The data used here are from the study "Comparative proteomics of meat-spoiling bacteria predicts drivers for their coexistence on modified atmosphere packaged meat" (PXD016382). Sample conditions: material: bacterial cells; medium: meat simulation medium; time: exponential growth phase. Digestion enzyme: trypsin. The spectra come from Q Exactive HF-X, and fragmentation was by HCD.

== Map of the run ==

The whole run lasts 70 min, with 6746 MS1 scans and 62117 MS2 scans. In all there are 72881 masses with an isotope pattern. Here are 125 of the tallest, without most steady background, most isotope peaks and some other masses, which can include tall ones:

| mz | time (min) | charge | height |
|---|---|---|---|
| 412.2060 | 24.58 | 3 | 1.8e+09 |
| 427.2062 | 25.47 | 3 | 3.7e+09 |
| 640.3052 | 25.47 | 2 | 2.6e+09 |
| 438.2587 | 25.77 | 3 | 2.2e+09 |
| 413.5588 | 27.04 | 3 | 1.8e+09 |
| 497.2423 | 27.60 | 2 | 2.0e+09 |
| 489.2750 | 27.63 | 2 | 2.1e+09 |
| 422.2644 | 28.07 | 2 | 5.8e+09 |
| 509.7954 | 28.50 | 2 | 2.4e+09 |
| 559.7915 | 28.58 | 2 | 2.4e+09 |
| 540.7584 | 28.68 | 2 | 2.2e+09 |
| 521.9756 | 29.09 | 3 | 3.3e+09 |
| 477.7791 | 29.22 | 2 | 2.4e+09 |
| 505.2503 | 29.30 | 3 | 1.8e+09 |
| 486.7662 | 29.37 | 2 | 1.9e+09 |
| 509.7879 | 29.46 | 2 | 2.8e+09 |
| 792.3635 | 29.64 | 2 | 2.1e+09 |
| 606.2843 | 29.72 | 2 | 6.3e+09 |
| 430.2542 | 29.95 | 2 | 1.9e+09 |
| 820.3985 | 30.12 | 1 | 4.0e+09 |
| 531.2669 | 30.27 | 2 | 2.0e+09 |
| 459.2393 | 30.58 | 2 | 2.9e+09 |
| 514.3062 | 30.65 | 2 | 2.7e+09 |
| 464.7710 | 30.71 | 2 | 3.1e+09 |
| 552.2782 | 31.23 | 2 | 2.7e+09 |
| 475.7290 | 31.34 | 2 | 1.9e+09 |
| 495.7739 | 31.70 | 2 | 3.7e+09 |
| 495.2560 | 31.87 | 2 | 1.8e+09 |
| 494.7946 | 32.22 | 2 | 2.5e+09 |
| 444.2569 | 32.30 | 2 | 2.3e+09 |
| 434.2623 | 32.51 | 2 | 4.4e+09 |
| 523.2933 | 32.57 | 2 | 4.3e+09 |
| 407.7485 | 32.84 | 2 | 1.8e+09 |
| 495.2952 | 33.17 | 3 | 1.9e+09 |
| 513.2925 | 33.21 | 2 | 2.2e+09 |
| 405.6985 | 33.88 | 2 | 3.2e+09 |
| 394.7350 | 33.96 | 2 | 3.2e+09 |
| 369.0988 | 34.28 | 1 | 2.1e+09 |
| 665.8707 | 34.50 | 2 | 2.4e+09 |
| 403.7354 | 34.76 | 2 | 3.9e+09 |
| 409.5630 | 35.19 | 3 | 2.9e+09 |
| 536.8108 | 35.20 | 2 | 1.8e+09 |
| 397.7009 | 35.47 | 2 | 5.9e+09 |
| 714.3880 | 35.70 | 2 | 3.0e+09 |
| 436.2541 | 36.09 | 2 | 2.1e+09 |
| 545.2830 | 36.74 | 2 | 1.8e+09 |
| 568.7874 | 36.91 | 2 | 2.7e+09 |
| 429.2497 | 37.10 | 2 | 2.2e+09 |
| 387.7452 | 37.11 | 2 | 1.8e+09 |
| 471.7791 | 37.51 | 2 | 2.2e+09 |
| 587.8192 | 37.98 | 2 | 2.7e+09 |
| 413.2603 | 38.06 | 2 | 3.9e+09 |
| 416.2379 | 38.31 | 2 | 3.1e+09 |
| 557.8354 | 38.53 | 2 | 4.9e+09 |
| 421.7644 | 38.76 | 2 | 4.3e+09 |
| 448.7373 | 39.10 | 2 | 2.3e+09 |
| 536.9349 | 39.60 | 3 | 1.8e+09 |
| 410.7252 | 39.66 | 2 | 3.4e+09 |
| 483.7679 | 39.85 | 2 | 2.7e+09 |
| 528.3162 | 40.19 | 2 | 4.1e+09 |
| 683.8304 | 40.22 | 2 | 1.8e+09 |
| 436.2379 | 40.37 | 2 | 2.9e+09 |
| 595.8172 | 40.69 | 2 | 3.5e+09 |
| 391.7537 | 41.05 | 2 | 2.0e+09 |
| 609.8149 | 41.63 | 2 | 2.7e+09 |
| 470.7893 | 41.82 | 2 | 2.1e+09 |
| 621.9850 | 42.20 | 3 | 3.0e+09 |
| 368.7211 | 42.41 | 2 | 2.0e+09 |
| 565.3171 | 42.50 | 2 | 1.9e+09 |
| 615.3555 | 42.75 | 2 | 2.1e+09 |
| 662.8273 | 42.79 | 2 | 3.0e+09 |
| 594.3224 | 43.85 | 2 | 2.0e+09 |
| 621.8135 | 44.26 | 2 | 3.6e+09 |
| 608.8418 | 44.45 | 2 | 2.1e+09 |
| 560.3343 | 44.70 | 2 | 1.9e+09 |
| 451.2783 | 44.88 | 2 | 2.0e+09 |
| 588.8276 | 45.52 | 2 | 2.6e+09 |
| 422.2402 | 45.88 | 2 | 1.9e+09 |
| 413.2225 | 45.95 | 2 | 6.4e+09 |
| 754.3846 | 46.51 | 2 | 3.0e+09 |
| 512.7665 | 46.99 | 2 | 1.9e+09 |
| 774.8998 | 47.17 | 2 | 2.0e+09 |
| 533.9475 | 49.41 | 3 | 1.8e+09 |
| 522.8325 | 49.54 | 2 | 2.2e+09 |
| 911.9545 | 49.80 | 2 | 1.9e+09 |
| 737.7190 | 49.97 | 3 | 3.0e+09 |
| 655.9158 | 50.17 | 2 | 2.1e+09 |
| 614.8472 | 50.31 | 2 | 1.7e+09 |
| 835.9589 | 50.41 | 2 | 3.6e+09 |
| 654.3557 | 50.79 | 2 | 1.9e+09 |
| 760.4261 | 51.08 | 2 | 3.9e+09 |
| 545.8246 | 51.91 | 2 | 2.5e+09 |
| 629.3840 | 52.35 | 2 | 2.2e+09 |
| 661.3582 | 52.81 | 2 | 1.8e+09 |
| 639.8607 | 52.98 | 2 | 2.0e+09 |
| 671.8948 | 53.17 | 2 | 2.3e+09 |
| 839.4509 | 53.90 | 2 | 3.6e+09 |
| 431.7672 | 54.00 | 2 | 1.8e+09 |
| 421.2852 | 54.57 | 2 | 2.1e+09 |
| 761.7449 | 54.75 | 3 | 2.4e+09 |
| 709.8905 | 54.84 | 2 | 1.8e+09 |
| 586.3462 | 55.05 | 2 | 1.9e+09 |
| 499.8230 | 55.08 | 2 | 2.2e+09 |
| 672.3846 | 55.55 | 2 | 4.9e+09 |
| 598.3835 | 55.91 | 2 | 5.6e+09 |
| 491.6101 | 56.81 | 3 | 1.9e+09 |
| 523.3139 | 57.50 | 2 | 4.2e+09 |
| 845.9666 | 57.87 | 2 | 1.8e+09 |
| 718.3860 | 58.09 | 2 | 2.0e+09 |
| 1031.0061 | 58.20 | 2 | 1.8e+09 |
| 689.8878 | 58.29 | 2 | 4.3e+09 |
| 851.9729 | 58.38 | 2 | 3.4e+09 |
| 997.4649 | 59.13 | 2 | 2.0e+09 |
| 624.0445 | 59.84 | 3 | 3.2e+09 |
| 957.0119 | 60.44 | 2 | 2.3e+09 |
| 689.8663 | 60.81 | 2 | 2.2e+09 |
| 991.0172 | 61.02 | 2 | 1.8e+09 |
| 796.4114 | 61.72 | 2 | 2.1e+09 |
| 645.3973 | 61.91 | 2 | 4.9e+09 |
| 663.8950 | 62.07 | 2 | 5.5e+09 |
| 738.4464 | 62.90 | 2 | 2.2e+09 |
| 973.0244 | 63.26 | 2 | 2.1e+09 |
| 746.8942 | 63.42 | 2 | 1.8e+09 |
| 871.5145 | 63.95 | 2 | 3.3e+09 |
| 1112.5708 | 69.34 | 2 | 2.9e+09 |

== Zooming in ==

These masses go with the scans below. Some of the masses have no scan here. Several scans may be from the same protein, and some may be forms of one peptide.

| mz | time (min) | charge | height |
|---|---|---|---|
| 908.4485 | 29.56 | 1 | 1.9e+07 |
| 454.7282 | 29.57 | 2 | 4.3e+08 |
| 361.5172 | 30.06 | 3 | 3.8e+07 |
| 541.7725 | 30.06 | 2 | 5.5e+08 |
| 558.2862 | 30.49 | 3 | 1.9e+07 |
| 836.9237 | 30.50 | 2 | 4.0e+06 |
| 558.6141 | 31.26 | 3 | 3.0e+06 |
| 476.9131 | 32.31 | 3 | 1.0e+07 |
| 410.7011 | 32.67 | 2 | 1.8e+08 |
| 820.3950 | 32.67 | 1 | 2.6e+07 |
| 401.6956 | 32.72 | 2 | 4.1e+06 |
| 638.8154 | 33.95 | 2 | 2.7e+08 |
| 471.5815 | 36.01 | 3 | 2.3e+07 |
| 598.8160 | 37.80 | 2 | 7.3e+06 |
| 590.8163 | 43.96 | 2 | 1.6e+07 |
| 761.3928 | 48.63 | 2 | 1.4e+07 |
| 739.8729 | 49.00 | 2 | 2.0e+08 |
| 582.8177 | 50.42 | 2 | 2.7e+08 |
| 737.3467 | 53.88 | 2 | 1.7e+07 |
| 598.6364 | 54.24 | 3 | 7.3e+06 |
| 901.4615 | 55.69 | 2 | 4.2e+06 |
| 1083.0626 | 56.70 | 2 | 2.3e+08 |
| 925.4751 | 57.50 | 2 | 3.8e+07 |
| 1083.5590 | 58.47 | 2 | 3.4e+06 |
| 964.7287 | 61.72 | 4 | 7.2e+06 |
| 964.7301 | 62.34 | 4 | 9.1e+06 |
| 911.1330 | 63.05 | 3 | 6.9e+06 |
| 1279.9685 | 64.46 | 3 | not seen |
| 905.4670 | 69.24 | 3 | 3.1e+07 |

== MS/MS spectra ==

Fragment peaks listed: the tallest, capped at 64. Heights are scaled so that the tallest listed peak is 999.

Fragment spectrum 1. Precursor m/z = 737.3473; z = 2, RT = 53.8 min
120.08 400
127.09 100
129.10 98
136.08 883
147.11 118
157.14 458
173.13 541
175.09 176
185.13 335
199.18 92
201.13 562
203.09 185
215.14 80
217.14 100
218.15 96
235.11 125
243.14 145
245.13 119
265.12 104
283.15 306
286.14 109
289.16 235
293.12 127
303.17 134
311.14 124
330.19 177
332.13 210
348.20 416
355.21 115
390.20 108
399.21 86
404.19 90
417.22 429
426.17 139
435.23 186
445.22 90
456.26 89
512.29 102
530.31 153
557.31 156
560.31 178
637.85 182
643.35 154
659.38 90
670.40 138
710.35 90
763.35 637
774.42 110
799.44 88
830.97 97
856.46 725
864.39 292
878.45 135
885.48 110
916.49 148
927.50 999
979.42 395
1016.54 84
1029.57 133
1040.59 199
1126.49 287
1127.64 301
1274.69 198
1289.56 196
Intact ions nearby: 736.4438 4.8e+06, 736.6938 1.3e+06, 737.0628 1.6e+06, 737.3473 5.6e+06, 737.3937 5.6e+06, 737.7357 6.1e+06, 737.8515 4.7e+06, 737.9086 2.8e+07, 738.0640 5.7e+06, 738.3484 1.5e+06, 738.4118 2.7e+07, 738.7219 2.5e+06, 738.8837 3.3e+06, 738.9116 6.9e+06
Interpreted peaks: 120.08 = immonium F, 136.08 = immonium Y, 157.14 = a2, 185.13 = b2, 289.16 = y2, 330.19 = b3-H2O, 348.20 = b3, 404.19 = y3, 426.17 = int. YFD, 763.35 = y6, 864.39 = y7, 979.42 = y8, 1126.49 = y9, 1289.56 = y10
Best hit: AIYFDTPFDDNR
Match probability: 99%
Other possibilities: n/a

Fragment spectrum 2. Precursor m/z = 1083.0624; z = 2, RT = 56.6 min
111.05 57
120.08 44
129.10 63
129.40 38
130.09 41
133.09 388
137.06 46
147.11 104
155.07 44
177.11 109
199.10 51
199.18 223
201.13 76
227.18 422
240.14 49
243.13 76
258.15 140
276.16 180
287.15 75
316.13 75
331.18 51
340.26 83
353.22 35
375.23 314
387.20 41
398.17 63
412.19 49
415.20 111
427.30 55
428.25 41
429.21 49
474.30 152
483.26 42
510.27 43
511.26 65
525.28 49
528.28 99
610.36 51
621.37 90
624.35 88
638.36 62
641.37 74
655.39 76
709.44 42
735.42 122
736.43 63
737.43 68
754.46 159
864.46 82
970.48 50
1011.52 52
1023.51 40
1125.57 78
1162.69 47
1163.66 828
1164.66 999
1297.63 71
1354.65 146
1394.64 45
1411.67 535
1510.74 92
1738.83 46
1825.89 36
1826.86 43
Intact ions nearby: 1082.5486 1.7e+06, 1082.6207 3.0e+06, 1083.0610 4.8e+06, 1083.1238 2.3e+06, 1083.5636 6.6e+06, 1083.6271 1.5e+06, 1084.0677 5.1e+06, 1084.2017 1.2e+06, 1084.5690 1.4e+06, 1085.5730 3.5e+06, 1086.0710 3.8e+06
Interpreted peaks: 120.08 = immonium F, 129.10 = y1-H2O, 130.09 = y1-NH3, 147.11 = y1, 199.18 = a2, 201.13 = int. LS, 227.18 = b2, 258.15 = y2-H2O, 276.16 = y2, 316.13 = int. SGGN, 340.26 = b3, 375.23 = y3, 427.30 = b4, 474.30 = y4, 621.37 = y5, 638.36 = b7-NH3, 655.39 = b7, 735.42 = y6, 737.43 = b8-NH3, 754.46 = b8, 864.46 = y7, 1011.52 = y8, 1125.57 = y9, 1297.63 = y11, 1354.65 = y12, 1394.64 = y13-NH3, 1411.67 = y13, 1510.74 = y14, 1738.83 = y17
Best hit: LLLSGGNVGGGDNFENFVVEK
Match probability: 99%
Other possibilities: n/a

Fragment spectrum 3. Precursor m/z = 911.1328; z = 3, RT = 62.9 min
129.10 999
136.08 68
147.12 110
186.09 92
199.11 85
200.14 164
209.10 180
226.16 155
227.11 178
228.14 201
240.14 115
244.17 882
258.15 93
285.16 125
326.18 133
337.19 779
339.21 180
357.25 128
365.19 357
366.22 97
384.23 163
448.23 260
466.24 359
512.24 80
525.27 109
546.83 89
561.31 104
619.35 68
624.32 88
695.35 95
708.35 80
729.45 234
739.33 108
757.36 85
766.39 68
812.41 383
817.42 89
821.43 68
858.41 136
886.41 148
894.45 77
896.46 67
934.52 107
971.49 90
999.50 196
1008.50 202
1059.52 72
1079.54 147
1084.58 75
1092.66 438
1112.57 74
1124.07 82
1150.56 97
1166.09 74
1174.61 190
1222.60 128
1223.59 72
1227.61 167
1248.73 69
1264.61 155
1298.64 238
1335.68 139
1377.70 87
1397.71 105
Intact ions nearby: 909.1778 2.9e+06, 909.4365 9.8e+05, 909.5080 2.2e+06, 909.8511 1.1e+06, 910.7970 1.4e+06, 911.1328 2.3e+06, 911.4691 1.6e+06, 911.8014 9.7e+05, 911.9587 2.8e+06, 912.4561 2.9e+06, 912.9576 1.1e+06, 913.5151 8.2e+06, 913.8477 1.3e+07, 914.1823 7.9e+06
Interpreted peaks: 129.10 = y1-H2O, 136.08 = immonium Y, 147.12 = y1, 199.11 = a2, 209.10 = b2-H2O, 226.16 = y2-H2O, 227.11 = b2, 240.14 = int. GVT-H2O, 244.17 = y2, 258.15 = int. GVT, 357.25 = y3, 365.19 = b4-H2O, 466.24 = b5-H2O, 619.35 = y5, 766.39 = y6, 817.42 = b15-H2O²⁺, 894.45 = y7, 1008.50 = y8, 1059.52 = b10-H2O, 1079.54 = y9, 1124.07 = y19²⁺, 1150.56 = y10, 1166.09 = y20-NH3²⁺, 1174.61 = y20²⁺, 1222.60 = b11-H2O, 1264.61 = y11, 1335.68 = b12-H2O, 1377.70 = y12
Best hit: EPGVTLEDVHYILNAANQM(ox)FDIPK picked at isotope +1
Match probability: 99%
Other possibilities: n/a

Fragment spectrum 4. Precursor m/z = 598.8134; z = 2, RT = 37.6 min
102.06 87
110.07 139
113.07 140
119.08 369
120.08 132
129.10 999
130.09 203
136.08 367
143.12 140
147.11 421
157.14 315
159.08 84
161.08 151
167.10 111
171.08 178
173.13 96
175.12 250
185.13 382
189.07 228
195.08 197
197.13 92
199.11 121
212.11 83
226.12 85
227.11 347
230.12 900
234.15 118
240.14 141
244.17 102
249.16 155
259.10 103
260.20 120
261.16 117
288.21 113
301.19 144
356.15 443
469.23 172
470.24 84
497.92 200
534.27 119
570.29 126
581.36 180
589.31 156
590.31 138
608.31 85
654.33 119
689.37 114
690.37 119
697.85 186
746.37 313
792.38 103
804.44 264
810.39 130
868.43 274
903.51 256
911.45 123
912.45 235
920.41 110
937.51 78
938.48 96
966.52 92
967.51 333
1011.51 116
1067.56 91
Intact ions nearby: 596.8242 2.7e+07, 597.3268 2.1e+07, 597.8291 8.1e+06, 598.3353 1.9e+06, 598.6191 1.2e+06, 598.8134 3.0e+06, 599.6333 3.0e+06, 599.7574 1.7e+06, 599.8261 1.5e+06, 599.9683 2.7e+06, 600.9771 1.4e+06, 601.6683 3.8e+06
Interpreted peaks: 129.10 = y1-H2O, 130.09 = y1-NH3, 147.11 = y1, 212.11 = b2-H2O, 230.12 = b2, 234.15 = y2, 301.19 = a3, 804.44 = y8-CH4SO, 868.43 = y8, 903.51 = y9-CH4SO, 967.51 = y9
Best hit: TQVGM(ox)M(ox)LGLSK
Match probability: 90%
Other possibilities: n/a

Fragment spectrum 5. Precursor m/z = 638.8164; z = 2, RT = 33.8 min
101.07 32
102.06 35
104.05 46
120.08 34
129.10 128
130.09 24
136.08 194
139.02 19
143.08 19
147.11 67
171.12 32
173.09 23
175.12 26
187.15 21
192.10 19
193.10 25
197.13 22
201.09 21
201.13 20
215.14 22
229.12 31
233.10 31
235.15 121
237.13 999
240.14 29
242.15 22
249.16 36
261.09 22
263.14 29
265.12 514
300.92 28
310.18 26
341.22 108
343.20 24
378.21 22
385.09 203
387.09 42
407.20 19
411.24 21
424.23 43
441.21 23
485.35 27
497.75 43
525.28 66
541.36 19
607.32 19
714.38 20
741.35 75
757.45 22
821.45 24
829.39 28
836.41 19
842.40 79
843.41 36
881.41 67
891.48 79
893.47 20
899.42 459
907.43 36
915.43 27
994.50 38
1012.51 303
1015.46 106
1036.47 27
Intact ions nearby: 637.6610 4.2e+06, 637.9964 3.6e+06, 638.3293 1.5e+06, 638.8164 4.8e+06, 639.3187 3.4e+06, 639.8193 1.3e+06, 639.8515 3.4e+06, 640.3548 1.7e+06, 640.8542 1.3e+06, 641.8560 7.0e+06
Interpreted peaks: 129.10 = y1-H2O, 130.09 = y1-NH3, 136.08 = immonium Y, 147.11 = y1, 171.12 = int. IG, 237.13 = a2, 265.12 = b2, 310.18 = y2, 378.21 = b3, 407.20 = y3-NH3, 424.23 = y3, 441.21 = y8-H2O²⁺, 497.75 = y9-H2O²⁺, 525.28 = y4, 741.35 = y6, 842.40 = y7, 881.41 = y8-H2O, 899.42 = y8, 994.50 = y9-H2O, 1012.51 = y9
Best hit: TYIGTTDTNYK
Match probability: 99%
Other possibilities: n/a

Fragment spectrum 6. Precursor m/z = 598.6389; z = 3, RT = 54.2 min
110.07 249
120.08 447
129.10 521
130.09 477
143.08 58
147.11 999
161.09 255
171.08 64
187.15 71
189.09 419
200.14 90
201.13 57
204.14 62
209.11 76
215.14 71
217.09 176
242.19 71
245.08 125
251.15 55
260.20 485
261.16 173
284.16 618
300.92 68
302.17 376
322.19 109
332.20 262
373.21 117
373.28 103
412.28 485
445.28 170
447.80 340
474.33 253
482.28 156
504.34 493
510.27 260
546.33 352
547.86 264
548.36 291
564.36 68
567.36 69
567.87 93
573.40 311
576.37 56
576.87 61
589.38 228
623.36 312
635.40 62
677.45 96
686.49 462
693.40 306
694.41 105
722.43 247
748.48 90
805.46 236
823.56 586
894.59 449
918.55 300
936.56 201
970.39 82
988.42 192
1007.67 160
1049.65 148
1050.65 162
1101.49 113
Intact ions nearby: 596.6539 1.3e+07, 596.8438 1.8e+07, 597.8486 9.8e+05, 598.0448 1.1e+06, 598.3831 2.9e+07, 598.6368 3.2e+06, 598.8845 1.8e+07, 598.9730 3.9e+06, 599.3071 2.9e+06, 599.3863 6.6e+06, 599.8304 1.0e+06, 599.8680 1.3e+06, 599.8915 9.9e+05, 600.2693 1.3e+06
Interpreted peaks: 110.07 = immonium H, 120.08 = immonium F, 129.10 = y1-H2O, 130.09 = y1-NH3, 147.11 = y1, 204.14 = y2, 217.09 = a2, 245.08 = b2, 261.16 = y3, 332.20 = y4, 445.28 = y5, 546.33 = y6, 693.40 = y7, 988.42 = b9, 1101.49 = b10
Best hit: DEIFHSDSGLFTIAGGK
Match probability: 99%
Other possibilities: n/a
Likely co-fragmented peptide: TSLAHLVTLLK [z=2] - 189.09 = b2, 260.20 = y2, 302.17 = b3, 373.21 = b4, 373.28 = y3, 474.33 = y4, 510.27 = b5, 573.40 = y5, 623.36 = b6, 686.49 = y6, 722.43 = b7, 894.59 = y8, 936.56 = b9, 1007.67 = y9, 1049.65 = b10

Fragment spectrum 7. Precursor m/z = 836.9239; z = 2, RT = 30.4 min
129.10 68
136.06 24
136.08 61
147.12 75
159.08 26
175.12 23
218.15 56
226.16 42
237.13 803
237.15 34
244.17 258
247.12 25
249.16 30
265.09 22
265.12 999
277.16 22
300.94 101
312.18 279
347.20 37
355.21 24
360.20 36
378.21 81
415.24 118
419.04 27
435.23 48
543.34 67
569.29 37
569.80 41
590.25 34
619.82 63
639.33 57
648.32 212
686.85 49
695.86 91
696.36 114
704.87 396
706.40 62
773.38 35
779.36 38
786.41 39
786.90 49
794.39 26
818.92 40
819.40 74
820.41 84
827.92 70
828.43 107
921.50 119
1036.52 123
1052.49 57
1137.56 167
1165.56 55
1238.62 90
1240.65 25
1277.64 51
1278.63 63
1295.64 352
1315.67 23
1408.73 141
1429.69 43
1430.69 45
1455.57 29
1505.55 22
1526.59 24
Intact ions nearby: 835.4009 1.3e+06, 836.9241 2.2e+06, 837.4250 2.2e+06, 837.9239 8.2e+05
Relative to scan 5, the neutral mass is about 396.21 Da heavier. Recurring here: that scan's b2, b3 and y1. Shifted by that mass: scan 5's y2 to 706.40 (y6 here), y4 to 921.50 (y8 here), y6 to 1137.56 (y10 here), y7 to 1238.62 (y11 here), y8 to 1295.64 (y12 here).
Interpreted peaks: 129.10 = y1-H2O, 136.08 = immonium Y, 147.12 = y1, 159.08 = int. GT, 226.16 = y2-H2O, 237.13 = a2, 244.17 = y2, 249.16 = int. YI-CO, 265.12 = b2, 277.16 = int. YI, 360.20 = b3-H2O, 378.21 = b3, 415.24 = y4, 435.23 = b4, 543.34 = y5, 569.29 = y10²⁺, 569.80 = y10²⁺+i, 619.82 = y11²⁺, 648.32 = y12²⁺, 695.86 = y13-H2O²⁺, 696.36 = y13-NH3²⁺, 704.87 = y13²⁺, 706.40 = y6, 827.92 = precursor-H2O²⁺, 921.50 = y8, 1036.52 = y9, 1137.56 = y10, 1238.62 = y11, 1277.64 = y12-H2O, 1295.64 = y12, 1408.73 = y13, 1429.69 = b13, 1430.69 = b13+i
Best hit: TYIGTTDTNYKGNPK
Match probability: 99%
Other possibilities: n/a

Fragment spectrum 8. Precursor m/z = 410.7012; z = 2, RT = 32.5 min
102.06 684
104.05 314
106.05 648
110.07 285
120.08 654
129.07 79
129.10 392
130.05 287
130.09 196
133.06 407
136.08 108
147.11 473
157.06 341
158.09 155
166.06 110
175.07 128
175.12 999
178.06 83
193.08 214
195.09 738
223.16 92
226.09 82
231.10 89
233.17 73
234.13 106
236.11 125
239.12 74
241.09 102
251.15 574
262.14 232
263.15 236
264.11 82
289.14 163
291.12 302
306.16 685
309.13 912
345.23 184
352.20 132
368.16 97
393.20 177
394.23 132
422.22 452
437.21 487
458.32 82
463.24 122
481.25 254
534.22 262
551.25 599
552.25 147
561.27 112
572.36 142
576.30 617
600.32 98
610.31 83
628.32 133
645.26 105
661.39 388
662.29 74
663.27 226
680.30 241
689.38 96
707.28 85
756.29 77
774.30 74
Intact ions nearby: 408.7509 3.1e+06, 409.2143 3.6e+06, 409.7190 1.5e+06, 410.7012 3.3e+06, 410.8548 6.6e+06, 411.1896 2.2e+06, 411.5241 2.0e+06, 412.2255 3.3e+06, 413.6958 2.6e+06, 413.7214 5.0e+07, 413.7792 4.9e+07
Interpreted peaks: 102.06 = immonium E, 106.05 = y1, 110.07 = immonium H, 120.08 = immonium F, 175.07 = y2-H2O, 193.08 = y2, 223.16 = a2, 251.15 = b2, 352.20 = b3, 463.24 = b4-H2O, 481.25 = b4, 600.32 = a5, 610.31 = b5-H2O, 628.32 = b5
Best hit: LHTEFSS
Match probability: 95%
Other possibilities: n/a
Likely co-fragmented peptide: GHNLEENMMR [z=3] - 175.12 = y1, 195.09 = b2, 306.16 = y2, 309.13 = b3, 422.22 = b4, 437.21 = y3, 551.25 = y4, 680.30 = y5

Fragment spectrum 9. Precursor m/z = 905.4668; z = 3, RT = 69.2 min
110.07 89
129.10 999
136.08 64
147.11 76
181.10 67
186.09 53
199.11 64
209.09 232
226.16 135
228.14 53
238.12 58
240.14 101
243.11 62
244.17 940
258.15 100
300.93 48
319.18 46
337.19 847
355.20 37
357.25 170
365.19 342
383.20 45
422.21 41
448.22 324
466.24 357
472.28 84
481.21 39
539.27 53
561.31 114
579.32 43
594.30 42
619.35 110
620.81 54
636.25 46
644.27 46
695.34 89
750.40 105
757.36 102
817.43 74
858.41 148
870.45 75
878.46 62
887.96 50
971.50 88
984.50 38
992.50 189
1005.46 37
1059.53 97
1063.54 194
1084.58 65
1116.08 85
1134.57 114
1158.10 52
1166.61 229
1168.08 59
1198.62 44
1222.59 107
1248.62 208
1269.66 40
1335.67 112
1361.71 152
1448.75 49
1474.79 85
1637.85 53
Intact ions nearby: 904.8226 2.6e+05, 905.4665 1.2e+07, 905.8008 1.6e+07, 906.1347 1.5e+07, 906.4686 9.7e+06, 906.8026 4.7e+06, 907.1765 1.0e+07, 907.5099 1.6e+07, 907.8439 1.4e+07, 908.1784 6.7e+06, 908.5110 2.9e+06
Interpreted peaks: 110.07 = immonium H, 129.10 = y1-H2O, 136.08 = immonium Y, 147.11 = y1, 186.09 = int. NA, 199.11 = a2, 209.09 = b2-H2O, 226.16 = y2-H2O, 228.14 = int. LN, 240.14 = int. GVT-H2O, 243.11 = int. NQ, 244.17 = y2, 258.15 = int. GVT, 355.20 = a4, 357.25 = y3, 365.19 = b4-H2O, 383.20 = b4, 466.24 = b5-H2O, 472.28 = y4, 481.21 = int. EDVH, 539.27 = b10²⁺, 579.32 = b6-H2O, 619.35 = y5, 620.81 = b11²⁺, 750.40 = y6, 817.43 = b15-H2O²⁺, 878.46 = y7, 887.96 = y15²⁺, 992.50 = y8, 1059.53 = y18²⁺, 1063.54 = y9, 1116.08 = y19²⁺, 1134.57 = y10, 1158.10 = y20-NH3²⁺, 1166.61 = y20²⁺, 1222.59 = b11-H2O, 1248.62 = y11, 1335.67 = b12-H2O, 1361.71 = y12, 1448.75 = b13-H2O, 1474.79 = y13, 1637.85 = y14
Best hit: EPGVTLEDVHYILNAANQMFDIPK
Match probability: 99%
Other possibilities: n/a

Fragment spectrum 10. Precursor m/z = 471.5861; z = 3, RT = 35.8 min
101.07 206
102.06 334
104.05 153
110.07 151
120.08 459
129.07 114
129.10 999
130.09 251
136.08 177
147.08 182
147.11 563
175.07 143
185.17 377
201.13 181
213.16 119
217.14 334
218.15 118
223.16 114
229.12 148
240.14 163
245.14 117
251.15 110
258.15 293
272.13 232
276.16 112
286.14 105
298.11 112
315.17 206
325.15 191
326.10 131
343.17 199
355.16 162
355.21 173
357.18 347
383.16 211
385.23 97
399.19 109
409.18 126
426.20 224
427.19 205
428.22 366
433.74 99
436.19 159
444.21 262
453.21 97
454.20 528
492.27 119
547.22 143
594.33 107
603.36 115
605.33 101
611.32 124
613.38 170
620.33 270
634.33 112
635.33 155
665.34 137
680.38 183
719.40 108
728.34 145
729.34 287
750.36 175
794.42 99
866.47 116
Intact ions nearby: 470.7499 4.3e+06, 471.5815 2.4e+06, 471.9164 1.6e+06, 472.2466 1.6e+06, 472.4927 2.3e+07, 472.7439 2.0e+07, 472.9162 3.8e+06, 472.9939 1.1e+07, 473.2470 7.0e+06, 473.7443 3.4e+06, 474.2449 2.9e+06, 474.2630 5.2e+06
Interpreted peaks: 101.07 = immonium Q, 104.05 = immonium M, 110.07 = immonium H, 120.08 = immonium F, 129.10 = y1-H2O, 130.09 = y1-NH3, 147.08 = a2, 147.11 = y1, 175.07 = b2, 201.13 = y2-NH3, 218.15 = y2, 355.21 = y3, 433.74 = y7²⁺, 492.27 = y4, 611.32 = y10-NH3²⁺, 719.40 = y6, 866.47 = y7
Best hit: SSQMLFNIHHAK
Match probability: 90%
Other possibilities: n/a

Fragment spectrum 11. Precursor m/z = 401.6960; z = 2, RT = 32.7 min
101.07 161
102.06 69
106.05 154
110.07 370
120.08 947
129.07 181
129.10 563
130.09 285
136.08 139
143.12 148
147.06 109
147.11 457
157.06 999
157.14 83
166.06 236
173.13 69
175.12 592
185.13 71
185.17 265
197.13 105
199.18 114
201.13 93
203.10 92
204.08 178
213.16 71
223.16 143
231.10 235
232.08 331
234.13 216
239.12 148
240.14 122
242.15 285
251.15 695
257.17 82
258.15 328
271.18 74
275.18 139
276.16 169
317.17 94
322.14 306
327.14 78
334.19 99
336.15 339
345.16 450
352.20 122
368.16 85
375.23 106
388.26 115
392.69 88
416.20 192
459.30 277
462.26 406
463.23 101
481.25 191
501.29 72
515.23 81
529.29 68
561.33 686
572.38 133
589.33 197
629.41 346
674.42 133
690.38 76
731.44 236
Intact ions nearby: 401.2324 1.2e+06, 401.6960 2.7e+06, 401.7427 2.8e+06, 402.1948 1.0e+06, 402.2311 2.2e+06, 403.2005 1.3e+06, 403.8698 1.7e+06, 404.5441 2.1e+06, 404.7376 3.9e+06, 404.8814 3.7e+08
Compared with scan 8, the neutral mass is about 18.01 Da lighter. The peaks in common include scan 8's b2, b3, b4 and y1.
Interpreted peaks: 102.06 = immonium E, 106.05 = y1, 110.07 = immonium H, 120.08 = immonium F, 157.06 = y2-H2O, 223.16 = a2, 251.15 = b2, 322.14 = y3, 334.19 = b3-H2O, 336.15 = y6-H2O²⁺, 345.16 = y6²⁺, 352.20 = b3, 368.16 = int. HTE, 392.69 = precursor-H2O²⁺, 463.23 = b4-H2O, 481.25 = b4, 515.23 = int. HTEF
Best hit: LHTEFS(-h2o)S
Match probability: 85%
Other possibilities: LHTEFSS(-h2o) [5%]

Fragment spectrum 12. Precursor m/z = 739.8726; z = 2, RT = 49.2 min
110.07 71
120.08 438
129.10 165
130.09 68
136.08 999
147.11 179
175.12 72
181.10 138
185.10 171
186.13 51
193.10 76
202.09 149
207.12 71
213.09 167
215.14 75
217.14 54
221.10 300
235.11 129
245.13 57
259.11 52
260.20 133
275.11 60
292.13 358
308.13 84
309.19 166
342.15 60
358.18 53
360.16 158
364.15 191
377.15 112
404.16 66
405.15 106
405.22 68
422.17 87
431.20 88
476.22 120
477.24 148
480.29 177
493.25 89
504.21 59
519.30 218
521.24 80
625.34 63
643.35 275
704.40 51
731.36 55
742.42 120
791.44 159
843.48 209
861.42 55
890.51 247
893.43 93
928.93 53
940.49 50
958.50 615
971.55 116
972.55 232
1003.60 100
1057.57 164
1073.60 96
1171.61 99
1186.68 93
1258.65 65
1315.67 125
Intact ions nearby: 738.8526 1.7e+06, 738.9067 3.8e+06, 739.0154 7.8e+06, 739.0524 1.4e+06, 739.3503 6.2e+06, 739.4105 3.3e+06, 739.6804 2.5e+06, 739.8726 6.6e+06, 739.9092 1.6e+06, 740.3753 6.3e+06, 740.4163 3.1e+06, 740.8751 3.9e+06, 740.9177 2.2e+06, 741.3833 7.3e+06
Interpreted peaks: 129.10 = y1-H2O, 130.09 = y1-NH3, 136.08 = immonium Y, 147.11 = y1, 193.10 = a2, 202.09 = int. SN, 221.10 = b2, 259.11 = int. GSN, 260.20 = y2, 308.13 = b3, 358.18 = int. GSNV, 404.16 = b4-H2O, 405.15 = b4-NH3, 422.17 = b4, 480.29 = y4, 493.25 = a5, 504.21 = b5-NH3, 521.24 = b5, 643.35 = y5, 731.36 = precursor-NH3²⁺, 742.42 = y6, 843.48 = y7, 940.49 = y8-H2O, 958.50 = y8, 1057.57 = y9, 1171.61 = y10, 1258.65 = y11, 1315.67 = y12
Best hit: YGSNVDTVYGYLK
Match probability: 99%
Other possibilities: n/a
Likely co-fragmented peptide: YAELIVSTGVNVSK [z=2] - 235.11 = b2, 364.15 = b3, 477.24 = b4, 704.40 = y7, 791.44 = y8, 890.51 = y9, 1003.60 = y10

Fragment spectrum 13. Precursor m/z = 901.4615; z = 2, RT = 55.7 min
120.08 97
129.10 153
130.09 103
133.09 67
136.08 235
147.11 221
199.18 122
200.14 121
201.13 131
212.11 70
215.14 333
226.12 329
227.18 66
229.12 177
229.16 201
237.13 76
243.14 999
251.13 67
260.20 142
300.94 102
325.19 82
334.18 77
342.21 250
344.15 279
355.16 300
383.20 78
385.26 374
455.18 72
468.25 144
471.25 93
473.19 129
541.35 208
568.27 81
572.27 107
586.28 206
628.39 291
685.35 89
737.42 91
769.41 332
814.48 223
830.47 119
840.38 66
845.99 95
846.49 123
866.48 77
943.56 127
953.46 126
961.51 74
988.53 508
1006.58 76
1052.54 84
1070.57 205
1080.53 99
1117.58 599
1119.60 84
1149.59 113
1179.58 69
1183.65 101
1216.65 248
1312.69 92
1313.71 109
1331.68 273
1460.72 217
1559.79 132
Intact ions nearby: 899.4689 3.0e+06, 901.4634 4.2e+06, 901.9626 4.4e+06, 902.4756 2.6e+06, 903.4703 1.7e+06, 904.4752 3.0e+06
Interpreted peaks: 201.13 = int. EV-CO, 215.14 = a2, 229.12 = int. EV, 229.16 = y2, 243.14 = b2, 342.21 = b3, 344.15 = int. VED, 385.26 = y3, 471.25 = b4, 473.19 = int. EVED, 541.35 = y5, 568.27 = b5-H2O, 586.28 = b5, 628.39 = y6, 685.35 = b6, 988.53 = y9, 1117.58 = y10, 1216.65 = y11, 1331.68 = y12, 1460.72 = y13, 1559.79 = y14
Best hit: IEVEDVESSWSGVRPL
Match probability: 99%
Other possibilities: n/a

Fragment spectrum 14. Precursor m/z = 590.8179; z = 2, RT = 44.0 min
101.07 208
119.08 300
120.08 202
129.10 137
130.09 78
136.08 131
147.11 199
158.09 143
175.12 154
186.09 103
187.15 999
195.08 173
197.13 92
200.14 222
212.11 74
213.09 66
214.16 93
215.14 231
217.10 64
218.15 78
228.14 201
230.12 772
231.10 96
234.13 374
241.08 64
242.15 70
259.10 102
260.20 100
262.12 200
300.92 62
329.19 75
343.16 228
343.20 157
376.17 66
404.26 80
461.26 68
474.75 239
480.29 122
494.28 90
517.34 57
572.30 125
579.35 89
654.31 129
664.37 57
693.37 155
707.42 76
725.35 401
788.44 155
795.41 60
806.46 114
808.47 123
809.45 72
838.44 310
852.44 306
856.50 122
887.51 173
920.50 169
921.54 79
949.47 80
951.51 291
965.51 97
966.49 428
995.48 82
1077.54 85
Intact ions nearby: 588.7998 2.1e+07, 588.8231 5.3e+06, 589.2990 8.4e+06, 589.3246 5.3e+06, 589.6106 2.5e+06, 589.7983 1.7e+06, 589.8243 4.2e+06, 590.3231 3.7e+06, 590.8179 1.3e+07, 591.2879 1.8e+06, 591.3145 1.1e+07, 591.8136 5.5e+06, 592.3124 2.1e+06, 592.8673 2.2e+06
Relative to scan 4, this peptide measures about 15.99 Da lighter. The peaks in common include scan 4's b2 and y1. Moved by the same mass: that scan's y8 to 852.44, y9 to 951.51.
Interpreted peaks: 101.07 = immonium Q, 129.10 = y1-H2O, 130.09 = y1-NH3, 147.11 = y1, 212.11 = b2-H2O, 213.09 = b2-NH3, 230.12 = b2, 329.19 = b3, 404.26 = y4, 517.34 = y5, 788.44 = y8-CH4SO, 852.44 = y8, 887.51 = y9-CH4SO, 951.51 = y9
Best hit: TQVGMM(ox)LGLSK
Match probability: 80%
Other possibilities: TQVGM(ox)MLGLSK [15%]
Likely co-fragmented peptide: TIQIAC(cam)YGVR [z=2] - 175.12 = y1, 215.14 = b2, 343.20 = b3, 494.28 = y4, 654.31 = y5, 725.35 = y6, 838.44 = y7, 966.49 = y8

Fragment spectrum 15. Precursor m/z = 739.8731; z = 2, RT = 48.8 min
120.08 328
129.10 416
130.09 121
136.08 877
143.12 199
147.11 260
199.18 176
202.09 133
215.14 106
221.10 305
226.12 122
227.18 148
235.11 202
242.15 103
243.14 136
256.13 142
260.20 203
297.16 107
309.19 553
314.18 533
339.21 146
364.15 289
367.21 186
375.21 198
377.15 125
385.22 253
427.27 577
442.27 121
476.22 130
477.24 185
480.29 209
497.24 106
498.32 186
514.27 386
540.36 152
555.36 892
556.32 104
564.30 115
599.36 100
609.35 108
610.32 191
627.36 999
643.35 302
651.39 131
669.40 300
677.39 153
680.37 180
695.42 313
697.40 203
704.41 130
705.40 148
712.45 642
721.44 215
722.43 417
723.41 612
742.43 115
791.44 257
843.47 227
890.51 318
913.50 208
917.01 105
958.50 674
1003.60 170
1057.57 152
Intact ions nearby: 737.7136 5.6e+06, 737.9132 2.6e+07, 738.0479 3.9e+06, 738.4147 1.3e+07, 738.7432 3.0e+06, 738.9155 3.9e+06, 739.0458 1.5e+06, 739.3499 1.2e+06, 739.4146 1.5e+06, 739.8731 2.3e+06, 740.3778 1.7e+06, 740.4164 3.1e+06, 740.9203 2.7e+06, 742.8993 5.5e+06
The same precursor as scan 12 and at about the same time. Shared peaks include scan 12's b2, y1, y2, y5, y6, y7, y8 and y9.
Interpreted peaks: 129.10 = y1-H2O, 130.09 = y1-NH3, 136.08 = immonium Y, 147.11 = y1, 221.10 = b2, 260.20 = y2, 643.35 = y5, 742.43 = y6, 843.47 = y7, 958.50 = y8, 1057.57 = y9
Best hit: YGSNVDTVYGYLK
Match probability: 99%
Other possibilities: n/a
Likely co-fragmented peptide: YAELIVSTGVNVSK [z=2] - 235.11 = b2, 364.15 = b3, 477.24 = b4, 791.44 = y8, 890.51 = y9, 1003.60 = y10

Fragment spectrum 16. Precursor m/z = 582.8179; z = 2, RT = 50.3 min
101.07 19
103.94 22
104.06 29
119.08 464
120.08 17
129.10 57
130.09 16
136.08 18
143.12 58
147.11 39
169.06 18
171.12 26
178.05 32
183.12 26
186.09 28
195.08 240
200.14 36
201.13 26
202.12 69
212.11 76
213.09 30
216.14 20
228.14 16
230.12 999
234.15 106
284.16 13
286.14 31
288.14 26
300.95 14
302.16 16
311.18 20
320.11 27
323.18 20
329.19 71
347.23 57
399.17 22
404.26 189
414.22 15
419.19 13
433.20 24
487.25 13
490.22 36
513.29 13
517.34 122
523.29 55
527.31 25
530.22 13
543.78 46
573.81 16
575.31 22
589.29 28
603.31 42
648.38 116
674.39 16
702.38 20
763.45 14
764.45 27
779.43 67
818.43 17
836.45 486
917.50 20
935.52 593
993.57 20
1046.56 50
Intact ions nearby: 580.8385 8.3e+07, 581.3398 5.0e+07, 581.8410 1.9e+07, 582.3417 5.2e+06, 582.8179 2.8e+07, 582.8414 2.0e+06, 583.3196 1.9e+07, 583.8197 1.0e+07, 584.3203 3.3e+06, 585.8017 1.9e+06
Against scan 4, this peptide measures about 31.99 Da lighter. The peaks in common include scan 4's b2, y1 and y2. Moved by the same mass: scan 4's y8 to 836.45, y9 to 935.52.
Interpreted peaks: 101.07 = immonium Q, 104.06 = immonium M, 129.10 = y1-H2O, 130.09 = y1-NH3, 143.12 = int. LG-CO, 147.11 = y1, 171.12 = int. LG, 183.12 = int. LS-H2O, 200.14 = int. QV-CO, 201.13 = int. LS, 202.12 = a2, 212.11 = b2-H2O, 213.09 = b2-NH3, 216.14 = y2-H2O, 228.14 = int. QV, 230.12 = b2, 234.15 = y2, 288.14 = int. VGM, 302.16 = int. MLG, 311.18 = b3-H2O, 320.11 = int. GMM, 329.19 = b3, 347.23 = y3, 404.26 = y4, 419.19 = int. VGMM, 433.20 = int. GMML, 517.34 = y5, 523.29 = y10-H2O²⁺, 573.81 = precursor-H2O²⁺, 648.38 = y6, 779.43 = y7, 836.45 = y8, 917.50 = y9-H2O, 935.52 = y9, 1046.56 = y10-NH3
Best hit: TQVGMMLGLSK
Match probability: 99%
Other possibilities: n/a

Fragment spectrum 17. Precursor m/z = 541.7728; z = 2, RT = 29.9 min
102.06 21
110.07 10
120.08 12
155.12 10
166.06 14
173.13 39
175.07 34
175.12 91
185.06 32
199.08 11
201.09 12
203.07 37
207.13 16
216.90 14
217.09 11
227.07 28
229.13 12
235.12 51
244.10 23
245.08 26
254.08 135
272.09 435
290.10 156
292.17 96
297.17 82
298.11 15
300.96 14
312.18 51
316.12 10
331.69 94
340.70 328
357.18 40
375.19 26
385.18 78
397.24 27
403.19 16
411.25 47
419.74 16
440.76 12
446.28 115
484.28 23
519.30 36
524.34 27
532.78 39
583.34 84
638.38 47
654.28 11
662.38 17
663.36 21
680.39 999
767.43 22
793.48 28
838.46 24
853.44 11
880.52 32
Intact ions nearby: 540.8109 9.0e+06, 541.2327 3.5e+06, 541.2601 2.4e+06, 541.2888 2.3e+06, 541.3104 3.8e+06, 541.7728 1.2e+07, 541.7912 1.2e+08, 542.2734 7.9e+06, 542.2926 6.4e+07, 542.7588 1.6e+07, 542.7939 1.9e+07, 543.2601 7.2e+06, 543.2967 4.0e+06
Interpreted peaks: 102.06 = a1, 110.07 = immonium H, 175.12 = y1, 217.09 = a2, 227.07 = b2-H2O, 245.08 = b2, 298.11 = b3-H2O, 312.18 = y2, 316.12 = b3, 411.25 = y3, 419.74 = y7²⁺, 524.34 = y4, 638.38 = y5, 654.28 = b6-H2O, 767.43 = y6, 838.46 = y7
Best hit: EDAENLVHR
Match probability: 90%
Other possibilities: n/a
Likely co-fragmented peptide: DSSIPHGTIR [z=2] - 203.07 = b2, 290.10 = b3, 403.19 = b4, 446.28 = y4, 583.34 = y5, 680.39 = y6, 793.48 = y7, 880.52 = y8

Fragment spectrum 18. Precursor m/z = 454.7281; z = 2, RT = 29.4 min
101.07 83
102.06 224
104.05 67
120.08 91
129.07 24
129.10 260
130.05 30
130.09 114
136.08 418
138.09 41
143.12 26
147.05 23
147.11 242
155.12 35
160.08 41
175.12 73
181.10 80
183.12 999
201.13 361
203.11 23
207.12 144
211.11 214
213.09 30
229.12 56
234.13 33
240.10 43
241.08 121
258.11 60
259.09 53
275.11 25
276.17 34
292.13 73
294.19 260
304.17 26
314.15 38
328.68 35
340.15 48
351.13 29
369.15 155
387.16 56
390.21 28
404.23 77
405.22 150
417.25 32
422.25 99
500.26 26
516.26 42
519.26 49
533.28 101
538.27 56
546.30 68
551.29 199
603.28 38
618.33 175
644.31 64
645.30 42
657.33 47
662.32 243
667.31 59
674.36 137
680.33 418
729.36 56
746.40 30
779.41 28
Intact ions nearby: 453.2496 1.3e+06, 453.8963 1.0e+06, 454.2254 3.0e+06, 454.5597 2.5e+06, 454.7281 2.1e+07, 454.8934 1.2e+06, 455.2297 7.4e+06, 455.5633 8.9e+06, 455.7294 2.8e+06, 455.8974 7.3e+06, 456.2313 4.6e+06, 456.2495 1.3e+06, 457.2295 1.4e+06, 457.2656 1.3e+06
Interpreted peaks: 101.07 = immonium Q, 102.06 = a1, 120.08 = immonium F, 129.10 = y1-H2O, 130.09 = y1-NH3, 147.11 = y1, 201.13 = a2, 211.11 = b2-H2O, 229.12 = b2, 240.10 = int. EQ-H2O, 241.08 = int. EE-H2O, 258.11 = int. EQ, 259.09 = int. EE, 276.17 = y2-H2O, 294.19 = y2, 340.15 = b3-H2O, 369.15 = int. EEQ-H2O, 387.16 = int. EEQ, 404.23 = y3-H2O, 405.22 = y3-NH3, 422.25 = y3, 533.28 = y4-H2O, 551.29 = y4, 662.32 = y5-H2O, 680.33 = y5, 779.41 = y6
Best hit: EVEEQFK
Match probability: 99%
Other possibilities: n/a

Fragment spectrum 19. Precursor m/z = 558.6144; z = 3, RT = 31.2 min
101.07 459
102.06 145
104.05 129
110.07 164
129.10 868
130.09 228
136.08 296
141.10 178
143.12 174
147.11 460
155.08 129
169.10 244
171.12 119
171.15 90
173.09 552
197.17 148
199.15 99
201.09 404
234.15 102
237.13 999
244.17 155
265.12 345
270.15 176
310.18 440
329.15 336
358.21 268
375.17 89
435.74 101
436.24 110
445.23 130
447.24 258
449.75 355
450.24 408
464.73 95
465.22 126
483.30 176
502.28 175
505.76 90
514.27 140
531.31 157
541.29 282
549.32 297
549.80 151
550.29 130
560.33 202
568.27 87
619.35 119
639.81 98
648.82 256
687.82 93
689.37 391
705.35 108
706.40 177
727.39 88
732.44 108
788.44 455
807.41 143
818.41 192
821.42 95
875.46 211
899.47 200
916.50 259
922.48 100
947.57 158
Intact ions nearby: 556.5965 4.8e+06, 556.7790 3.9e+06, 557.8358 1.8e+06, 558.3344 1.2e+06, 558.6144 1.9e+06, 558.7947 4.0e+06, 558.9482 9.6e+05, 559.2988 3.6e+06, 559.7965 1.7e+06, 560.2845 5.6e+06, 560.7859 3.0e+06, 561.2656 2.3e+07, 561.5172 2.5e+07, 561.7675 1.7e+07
Against scan 7, the neutral mass is about 0.99 Da heavier. The peaks in common include scan 7's b2, y1, y2 and y6. Shifted by that mass, divided by the ion's charge: scan 7's y8 to 922.48, y12²⁺ to 648.82.
Interpreted peaks: 129.10 = y1-H2O, 130.09 = y1-NH3, 136.08 = immonium Y, 147.11 = y1, 237.13 = a2, 244.17 = y2, 265.12 = b2, 358.21 = y3, 639.81 = y12-H2O²⁺, 648.82 = y12²⁺, 689.37 = y6-NH3, 706.40 = y6, 821.42 = y7, 922.48 = y8
Best hit: TYIGTTDTN(deam)YKGNPK
Match probability: 90%
Other possibilities: TYIGTTDTNYKGDPK [5%]

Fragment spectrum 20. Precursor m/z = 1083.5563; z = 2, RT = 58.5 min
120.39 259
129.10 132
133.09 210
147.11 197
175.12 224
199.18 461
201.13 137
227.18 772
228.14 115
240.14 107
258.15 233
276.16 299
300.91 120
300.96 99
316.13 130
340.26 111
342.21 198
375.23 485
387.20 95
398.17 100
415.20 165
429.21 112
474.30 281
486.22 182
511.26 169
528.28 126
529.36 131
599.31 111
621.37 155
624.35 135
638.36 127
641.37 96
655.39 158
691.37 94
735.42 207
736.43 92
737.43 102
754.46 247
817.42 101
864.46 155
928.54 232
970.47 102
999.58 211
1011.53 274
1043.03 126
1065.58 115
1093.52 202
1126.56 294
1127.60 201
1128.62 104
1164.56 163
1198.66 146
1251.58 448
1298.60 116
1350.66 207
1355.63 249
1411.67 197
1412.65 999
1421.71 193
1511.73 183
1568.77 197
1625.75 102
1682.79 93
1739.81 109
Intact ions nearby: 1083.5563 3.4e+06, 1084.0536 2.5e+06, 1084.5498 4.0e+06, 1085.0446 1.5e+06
Relative to scan 2, this peptide measures about 0.99 Da heavier. Shared peaks include scan 2's y1, y2, y3, y4, y5, y6, y7 and y8. Moved by the same mass: scan 2's y9 to 1126.56, y11 to 1298.60, y12 to 1355.63, y13 to 1412.65, y14 to 1511.73.
Interpreted peaks: 129.10 = y1-H2O, 147.11 = y1, 199.18 = a2, 201.13 = int. LS, 227.18 = b2, 258.15 = y2-H2O, 276.16 = y2, 316.13 = int. SGGN, 340.26 = b3, 375.23 = y3, 474.30 = y4, 621.37 = y5, 638.36 = b7-NH3, 655.39 = b7, 735.42 = y6, 737.43 = b8-NH3, 754.46 = b8, 864.46 = y7, 970.47 = y19²⁺, 1011.53 = y8, 1126.56 = y9, 1298.60 = y11, 1355.63 = y12, 1412.65 = y13, 1511.73 = y14, 1625.75 = y15, 1682.79 = y16, 1739.81 = y17
Best hit: LLLSGGNVGGGDN(deam)FENFVVEK
Match probability: 99%
Other possibilities: n/a

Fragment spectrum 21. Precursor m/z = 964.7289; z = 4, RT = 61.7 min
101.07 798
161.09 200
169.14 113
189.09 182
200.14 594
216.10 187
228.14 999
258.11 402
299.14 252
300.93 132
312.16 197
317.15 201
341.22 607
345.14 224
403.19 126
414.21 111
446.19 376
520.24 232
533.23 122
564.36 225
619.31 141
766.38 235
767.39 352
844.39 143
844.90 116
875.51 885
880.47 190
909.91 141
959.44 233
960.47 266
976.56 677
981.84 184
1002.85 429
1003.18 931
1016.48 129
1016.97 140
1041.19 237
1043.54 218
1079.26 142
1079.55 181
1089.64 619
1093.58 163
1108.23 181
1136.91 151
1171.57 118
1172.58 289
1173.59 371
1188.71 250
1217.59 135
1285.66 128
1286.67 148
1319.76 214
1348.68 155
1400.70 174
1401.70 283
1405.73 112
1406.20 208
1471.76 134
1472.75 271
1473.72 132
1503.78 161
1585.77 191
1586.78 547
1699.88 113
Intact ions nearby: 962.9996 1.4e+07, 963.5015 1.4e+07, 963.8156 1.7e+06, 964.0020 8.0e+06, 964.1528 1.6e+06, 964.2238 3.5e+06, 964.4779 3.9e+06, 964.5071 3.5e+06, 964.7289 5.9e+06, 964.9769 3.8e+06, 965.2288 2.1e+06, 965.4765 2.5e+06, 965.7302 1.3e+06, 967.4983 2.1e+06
Interpreted peaks: 101.07 = immonium Q, 161.09 = a2, 189.09 = b2, 299.14 = b3-H2O, 312.16 = int. DPV, 317.15 = b3, 345.14 = int. SQE, 403.19 = int. SSLD, 446.19 = b4, 533.23 = b5, 564.36 = y4, 875.51 = y7, 976.56 = y8, 1002.85 = y25³⁺, 1003.18 = y25³⁺+i, 1041.19 = y26³⁺, 1089.64 = y9, 1136.91 = y29³⁺, 1188.71 = y10, 1319.76 = y11
Best hit: TSQESSLDPVDYSM(ox)LHYGLEHEMVITPVDYLLR picked at isotope +2
Match probability: 70%
Other possibilities: TSQESSLDPVDYSMLHYGLEHEM(ox)VITPVDYLLR picked at isotope +2 [5%]

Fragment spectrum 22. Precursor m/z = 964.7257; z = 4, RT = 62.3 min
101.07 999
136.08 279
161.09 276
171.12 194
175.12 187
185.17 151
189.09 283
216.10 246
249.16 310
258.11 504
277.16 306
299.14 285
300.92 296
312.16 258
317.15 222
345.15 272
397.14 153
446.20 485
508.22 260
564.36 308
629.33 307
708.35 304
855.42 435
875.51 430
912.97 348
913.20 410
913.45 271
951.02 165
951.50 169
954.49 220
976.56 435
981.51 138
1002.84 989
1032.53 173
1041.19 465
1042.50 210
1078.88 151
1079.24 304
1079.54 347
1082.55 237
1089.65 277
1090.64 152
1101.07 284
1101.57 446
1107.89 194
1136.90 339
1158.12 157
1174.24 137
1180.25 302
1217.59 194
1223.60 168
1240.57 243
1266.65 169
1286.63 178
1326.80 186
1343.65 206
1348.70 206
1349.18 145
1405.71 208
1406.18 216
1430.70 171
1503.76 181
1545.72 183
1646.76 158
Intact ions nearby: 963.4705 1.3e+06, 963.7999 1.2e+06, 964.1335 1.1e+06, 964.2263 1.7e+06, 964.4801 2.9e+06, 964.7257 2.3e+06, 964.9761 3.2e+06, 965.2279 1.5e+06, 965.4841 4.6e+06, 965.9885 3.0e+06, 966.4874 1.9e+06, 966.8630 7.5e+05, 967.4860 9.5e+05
Interpreted peaks: 101.07 = immonium Q, 136.08 = immonium Y, 161.09 = a2, 175.12 = y1, 189.09 = b2, 299.14 = b3-H2O, 312.16 = int. DPV, 317.15 = b3, 345.15 = int. SQE, 446.20 = b4, 564.36 = y4, 875.51 = y7, 976.56 = y8, 1002.84 = y25³⁺, 1032.53 = y17²⁺, 1041.19 = y26³⁺, 1078.88 = y27³⁺, 1089.65 = y9, 1101.07 = y18²⁺, 1101.57 = y18²⁺+i, 1107.89 = y28³⁺, 1136.90 = y29³⁺, 1266.65 = y21²⁺, 1405.71 = y23²⁺, 1503.76 = y25²⁺
Best hit: TSQESSLDPVDYSMLHYGLEHEM(ox)VITPVDYLLR picked at isotope +2
Match probability: 95%
Other possibilities: n/a

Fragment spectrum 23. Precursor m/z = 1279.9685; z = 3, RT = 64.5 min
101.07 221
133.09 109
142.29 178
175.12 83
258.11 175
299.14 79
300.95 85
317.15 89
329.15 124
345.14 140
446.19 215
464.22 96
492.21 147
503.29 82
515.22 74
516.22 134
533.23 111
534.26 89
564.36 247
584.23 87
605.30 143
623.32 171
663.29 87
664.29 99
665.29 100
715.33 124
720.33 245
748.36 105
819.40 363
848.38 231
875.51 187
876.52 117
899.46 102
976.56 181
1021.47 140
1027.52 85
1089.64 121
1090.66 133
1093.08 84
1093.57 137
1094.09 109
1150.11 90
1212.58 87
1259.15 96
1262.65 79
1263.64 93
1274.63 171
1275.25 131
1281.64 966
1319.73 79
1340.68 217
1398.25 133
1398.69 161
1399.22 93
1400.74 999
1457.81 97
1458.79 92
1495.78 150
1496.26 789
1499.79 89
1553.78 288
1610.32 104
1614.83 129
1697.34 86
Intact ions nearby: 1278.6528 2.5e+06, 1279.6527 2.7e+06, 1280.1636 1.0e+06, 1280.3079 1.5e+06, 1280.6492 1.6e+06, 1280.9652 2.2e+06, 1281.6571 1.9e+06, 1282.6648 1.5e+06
Interpreted peaks: 101.07 = immonium Q, 175.12 = y1, 299.14 = b3-H2O, 317.15 = b3, 446.19 = b4, 515.22 = b5-H2O, 533.23 = b5, 564.36 = y4, 715.33 = b7-H2O, 848.38 = b8, 875.51 = y7, 976.56 = y8, 1089.64 = y9, 1090.66 = y9+i, 1093.08 = y18²⁺, 1093.57 = y18²⁺+i, 1495.78 = y25²⁺
Best hit: TSQESSLDPVDYSMLHYGLEHEMVITPVDYLLR
Match probability: 90%
Other possibilities: n/a

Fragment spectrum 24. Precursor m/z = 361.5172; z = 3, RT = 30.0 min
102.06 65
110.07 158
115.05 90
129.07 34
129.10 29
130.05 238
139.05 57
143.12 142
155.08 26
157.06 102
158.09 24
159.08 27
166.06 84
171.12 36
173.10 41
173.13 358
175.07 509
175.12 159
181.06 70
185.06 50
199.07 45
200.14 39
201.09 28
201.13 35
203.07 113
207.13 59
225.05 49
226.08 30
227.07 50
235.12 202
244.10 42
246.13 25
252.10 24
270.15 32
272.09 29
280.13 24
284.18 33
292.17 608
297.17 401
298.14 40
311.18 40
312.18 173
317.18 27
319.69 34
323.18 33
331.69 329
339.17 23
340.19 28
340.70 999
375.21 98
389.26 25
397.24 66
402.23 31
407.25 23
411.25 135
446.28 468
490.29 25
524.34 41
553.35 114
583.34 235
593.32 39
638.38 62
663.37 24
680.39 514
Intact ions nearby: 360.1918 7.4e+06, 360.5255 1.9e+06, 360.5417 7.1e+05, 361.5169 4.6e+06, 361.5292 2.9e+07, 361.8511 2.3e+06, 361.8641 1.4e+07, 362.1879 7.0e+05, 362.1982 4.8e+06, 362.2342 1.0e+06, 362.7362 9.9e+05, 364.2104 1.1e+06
The same neutral mass as scan 17, in a different charge state and at about the same time. The peaks in common include scan 17's y1, y2, y3, y4 and y5.
Interpreted peaks: 102.06 = a1, 110.07 = immonium H, 158.09 = y1-NH3, 175.12 = y1, 227.07 = b2-H2O, 311.18 = y5-NH3²⁺, 312.18 = y2, 319.69 = y5²⁺, 375.21 = y6-H2O²⁺, 411.25 = y3, 524.34 = y4, 638.38 = y5
Best hit: EDAENLVHR
Match probability: 90%
Other possibilities: n/a
Likely co-fragmented peptide: DSSIPHGTIR [z=3] - 203.07 = b2, 389.26 = y3, 446.28 = y4, 583.34 = y5, 680.39 = y6

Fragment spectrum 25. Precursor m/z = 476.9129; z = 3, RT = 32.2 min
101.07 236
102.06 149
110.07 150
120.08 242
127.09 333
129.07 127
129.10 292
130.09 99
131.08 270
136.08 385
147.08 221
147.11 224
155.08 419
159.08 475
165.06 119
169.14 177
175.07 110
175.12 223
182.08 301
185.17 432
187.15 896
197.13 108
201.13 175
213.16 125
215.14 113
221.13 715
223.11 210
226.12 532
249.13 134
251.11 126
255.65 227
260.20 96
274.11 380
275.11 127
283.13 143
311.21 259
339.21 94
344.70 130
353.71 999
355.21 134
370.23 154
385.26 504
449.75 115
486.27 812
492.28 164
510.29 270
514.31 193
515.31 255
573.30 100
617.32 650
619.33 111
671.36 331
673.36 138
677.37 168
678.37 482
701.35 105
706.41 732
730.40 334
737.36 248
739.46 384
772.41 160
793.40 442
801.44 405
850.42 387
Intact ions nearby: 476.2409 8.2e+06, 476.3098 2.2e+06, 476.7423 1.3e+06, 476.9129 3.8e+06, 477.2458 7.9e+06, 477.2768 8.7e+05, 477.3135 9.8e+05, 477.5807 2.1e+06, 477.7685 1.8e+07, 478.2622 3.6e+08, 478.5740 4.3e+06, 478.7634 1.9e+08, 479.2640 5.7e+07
Against scan 10, this peptide measures about 15.98 Da heavier. Recurring here: scan 10's b2, y1, y3 and y4.
Interpreted peaks: 110.07 = immonium H, 120.08 = immonium F, 130.09 = y1-NH3, 147.08 = a2, 147.11 = y1, 175.07 = b2, 201.13 = y2-NH3, 355.21 = y3, 492.28 = y4
Best hit: SSQM(ox)LFNIHHAK
Match probability: 90%
Other possibilities: n/a

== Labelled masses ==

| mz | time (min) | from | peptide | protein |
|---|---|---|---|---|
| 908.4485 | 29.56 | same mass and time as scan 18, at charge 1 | EVEEQFK | Alpha-glycerophosphate oxidase (A0A7Z8D185) |
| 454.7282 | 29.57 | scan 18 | EVEEQFK | Alpha-glycerophosphate oxidase (A0A7Z8D185) |
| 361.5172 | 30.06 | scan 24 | EDAENLVHR | Alpha-glycerophosphate oxidase (A0A7Z8D185) |
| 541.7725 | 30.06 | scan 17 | EDAENLVHR | Alpha-glycerophosphate oxidase (A0A7Z8D185) |
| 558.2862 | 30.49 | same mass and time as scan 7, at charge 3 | TYIGTTDTNYKGNPK | Alpha-glycerophosphate oxidase (A0A7Z8D185) |
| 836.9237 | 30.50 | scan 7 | TYIGTTDTNYKGNPK | Alpha-glycerophosphate oxidase (A0A7Z8D185) |
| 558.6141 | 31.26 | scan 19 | TYIGTTDTN(deam)YKGNPK | Alpha-glycerophosphate oxidase (A0A7Z8D185) |
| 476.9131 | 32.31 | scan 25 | SSQM(ox)LFNIHHAK | Alpha-glycerophosphate oxidase (A0A7Z8D185) |
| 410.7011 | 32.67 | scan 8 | LHTEFSS | Alpha-glycerophosphate oxidase (A0A7Z8D185) |
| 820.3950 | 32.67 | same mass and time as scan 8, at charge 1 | LHTEFSS | Alpha-glycerophosphate oxidase (A0A7Z8D185) |
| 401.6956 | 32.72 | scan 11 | LHTEFS(-h2o)S (site uncertain) | Alpha-glycerophosphate oxidase (A0A7Z8D185) |
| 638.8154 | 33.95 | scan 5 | TYIGTTDTNYK | Alpha-glycerophosphate oxidase (A0A7Z8D185) |
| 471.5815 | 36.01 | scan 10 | SSQMLFNIHHAK | Alpha-glycerophosphate oxidase (A0A7Z8D185) |
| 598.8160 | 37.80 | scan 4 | TQVGM(ox)M(ox)LGLSK | Alpha-glycerophosphate oxidase (A0A7Z8D185) |
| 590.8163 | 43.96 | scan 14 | TQVGMM(ox)LGLSK (site uncertain) | Alpha-glycerophosphate oxidase (A0A7Z8D185) |
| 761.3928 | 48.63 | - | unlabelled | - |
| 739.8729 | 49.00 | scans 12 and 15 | YGSNVDTVYGYLK | Alpha-glycerophosphate oxidase (A0A7Z8D185) |
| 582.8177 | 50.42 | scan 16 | TQVGMMLGLSK | Alpha-glycerophosphate oxidase (A0A7Z8D185) |
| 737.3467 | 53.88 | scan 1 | AIYFDTPFDDNR | Alpha-glycerophosphate oxidase (A0A7Z8D185) |
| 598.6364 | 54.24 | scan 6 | DEIFHSDSGLFTIAGGK | Alpha-glycerophosphate oxidase (A0A7Z8D185) |
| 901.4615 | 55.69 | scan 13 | IEVEDVESSWSGVRPL | Alpha-glycerophosphate oxidase (A0A7Z8D185) |
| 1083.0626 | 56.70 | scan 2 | LLLSGGNVGGGDNFENFVVEK | Alpha-glycerophosphate oxidase (A0A7Z8D185) |
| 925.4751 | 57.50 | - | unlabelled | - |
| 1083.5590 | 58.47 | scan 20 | LLLSGGNVGGGDN(deam)FENFVVEK | Alpha-glycerophosphate oxidase (A0A7Z8D185) |
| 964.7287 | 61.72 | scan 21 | TSQESSLDPVDYSM(ox)LHYGLEHEMVITPVDYLLR picked at isotope +2 (uncertain) | Alpha-glycerophosphate oxidase (A0A7Z8D185), if the peptide is right |
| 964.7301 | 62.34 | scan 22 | TSQESSLDPVDYSMLHYGLEHEM(ox)VITPVDYLLR picked at isotope +2 | Alpha-glycerophosphate oxidase (A0A7Z8D185) |
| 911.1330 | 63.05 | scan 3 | EPGVTLEDVHYILNAANQM(ox)FDIPK picked at isotope +1 | Alpha-glycerophosphate oxidase (A0A7Z8D185) |
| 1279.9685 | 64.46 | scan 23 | TSQESSLDPVDYSMLHYGLEHEMVITPVDYLLR | Alpha-glycerophosphate oxidase (A0A7Z8D185) |
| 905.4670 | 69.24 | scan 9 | EPGVTLEDVHYILNAANQMFDIPK | Alpha-glycerophosphate oxidase (A0A7Z8D185) |

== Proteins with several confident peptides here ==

- Scans 1, 2, 3, 4, 5, 6, 7, 8, 9, 10, 11, 12, 13, 14, 15, 16, 17, 18, 19, 20, 22, 23, 24 and 25: 14 peptides of Alpha-glycerophosphate oxidase (CKN69_02140, A0A7Z8D185). These scans cover residues 270-281, 292-346, 361-377, 412-498, 500-511 and 538-551 of its 551 residues. Scan 21 may belong here too.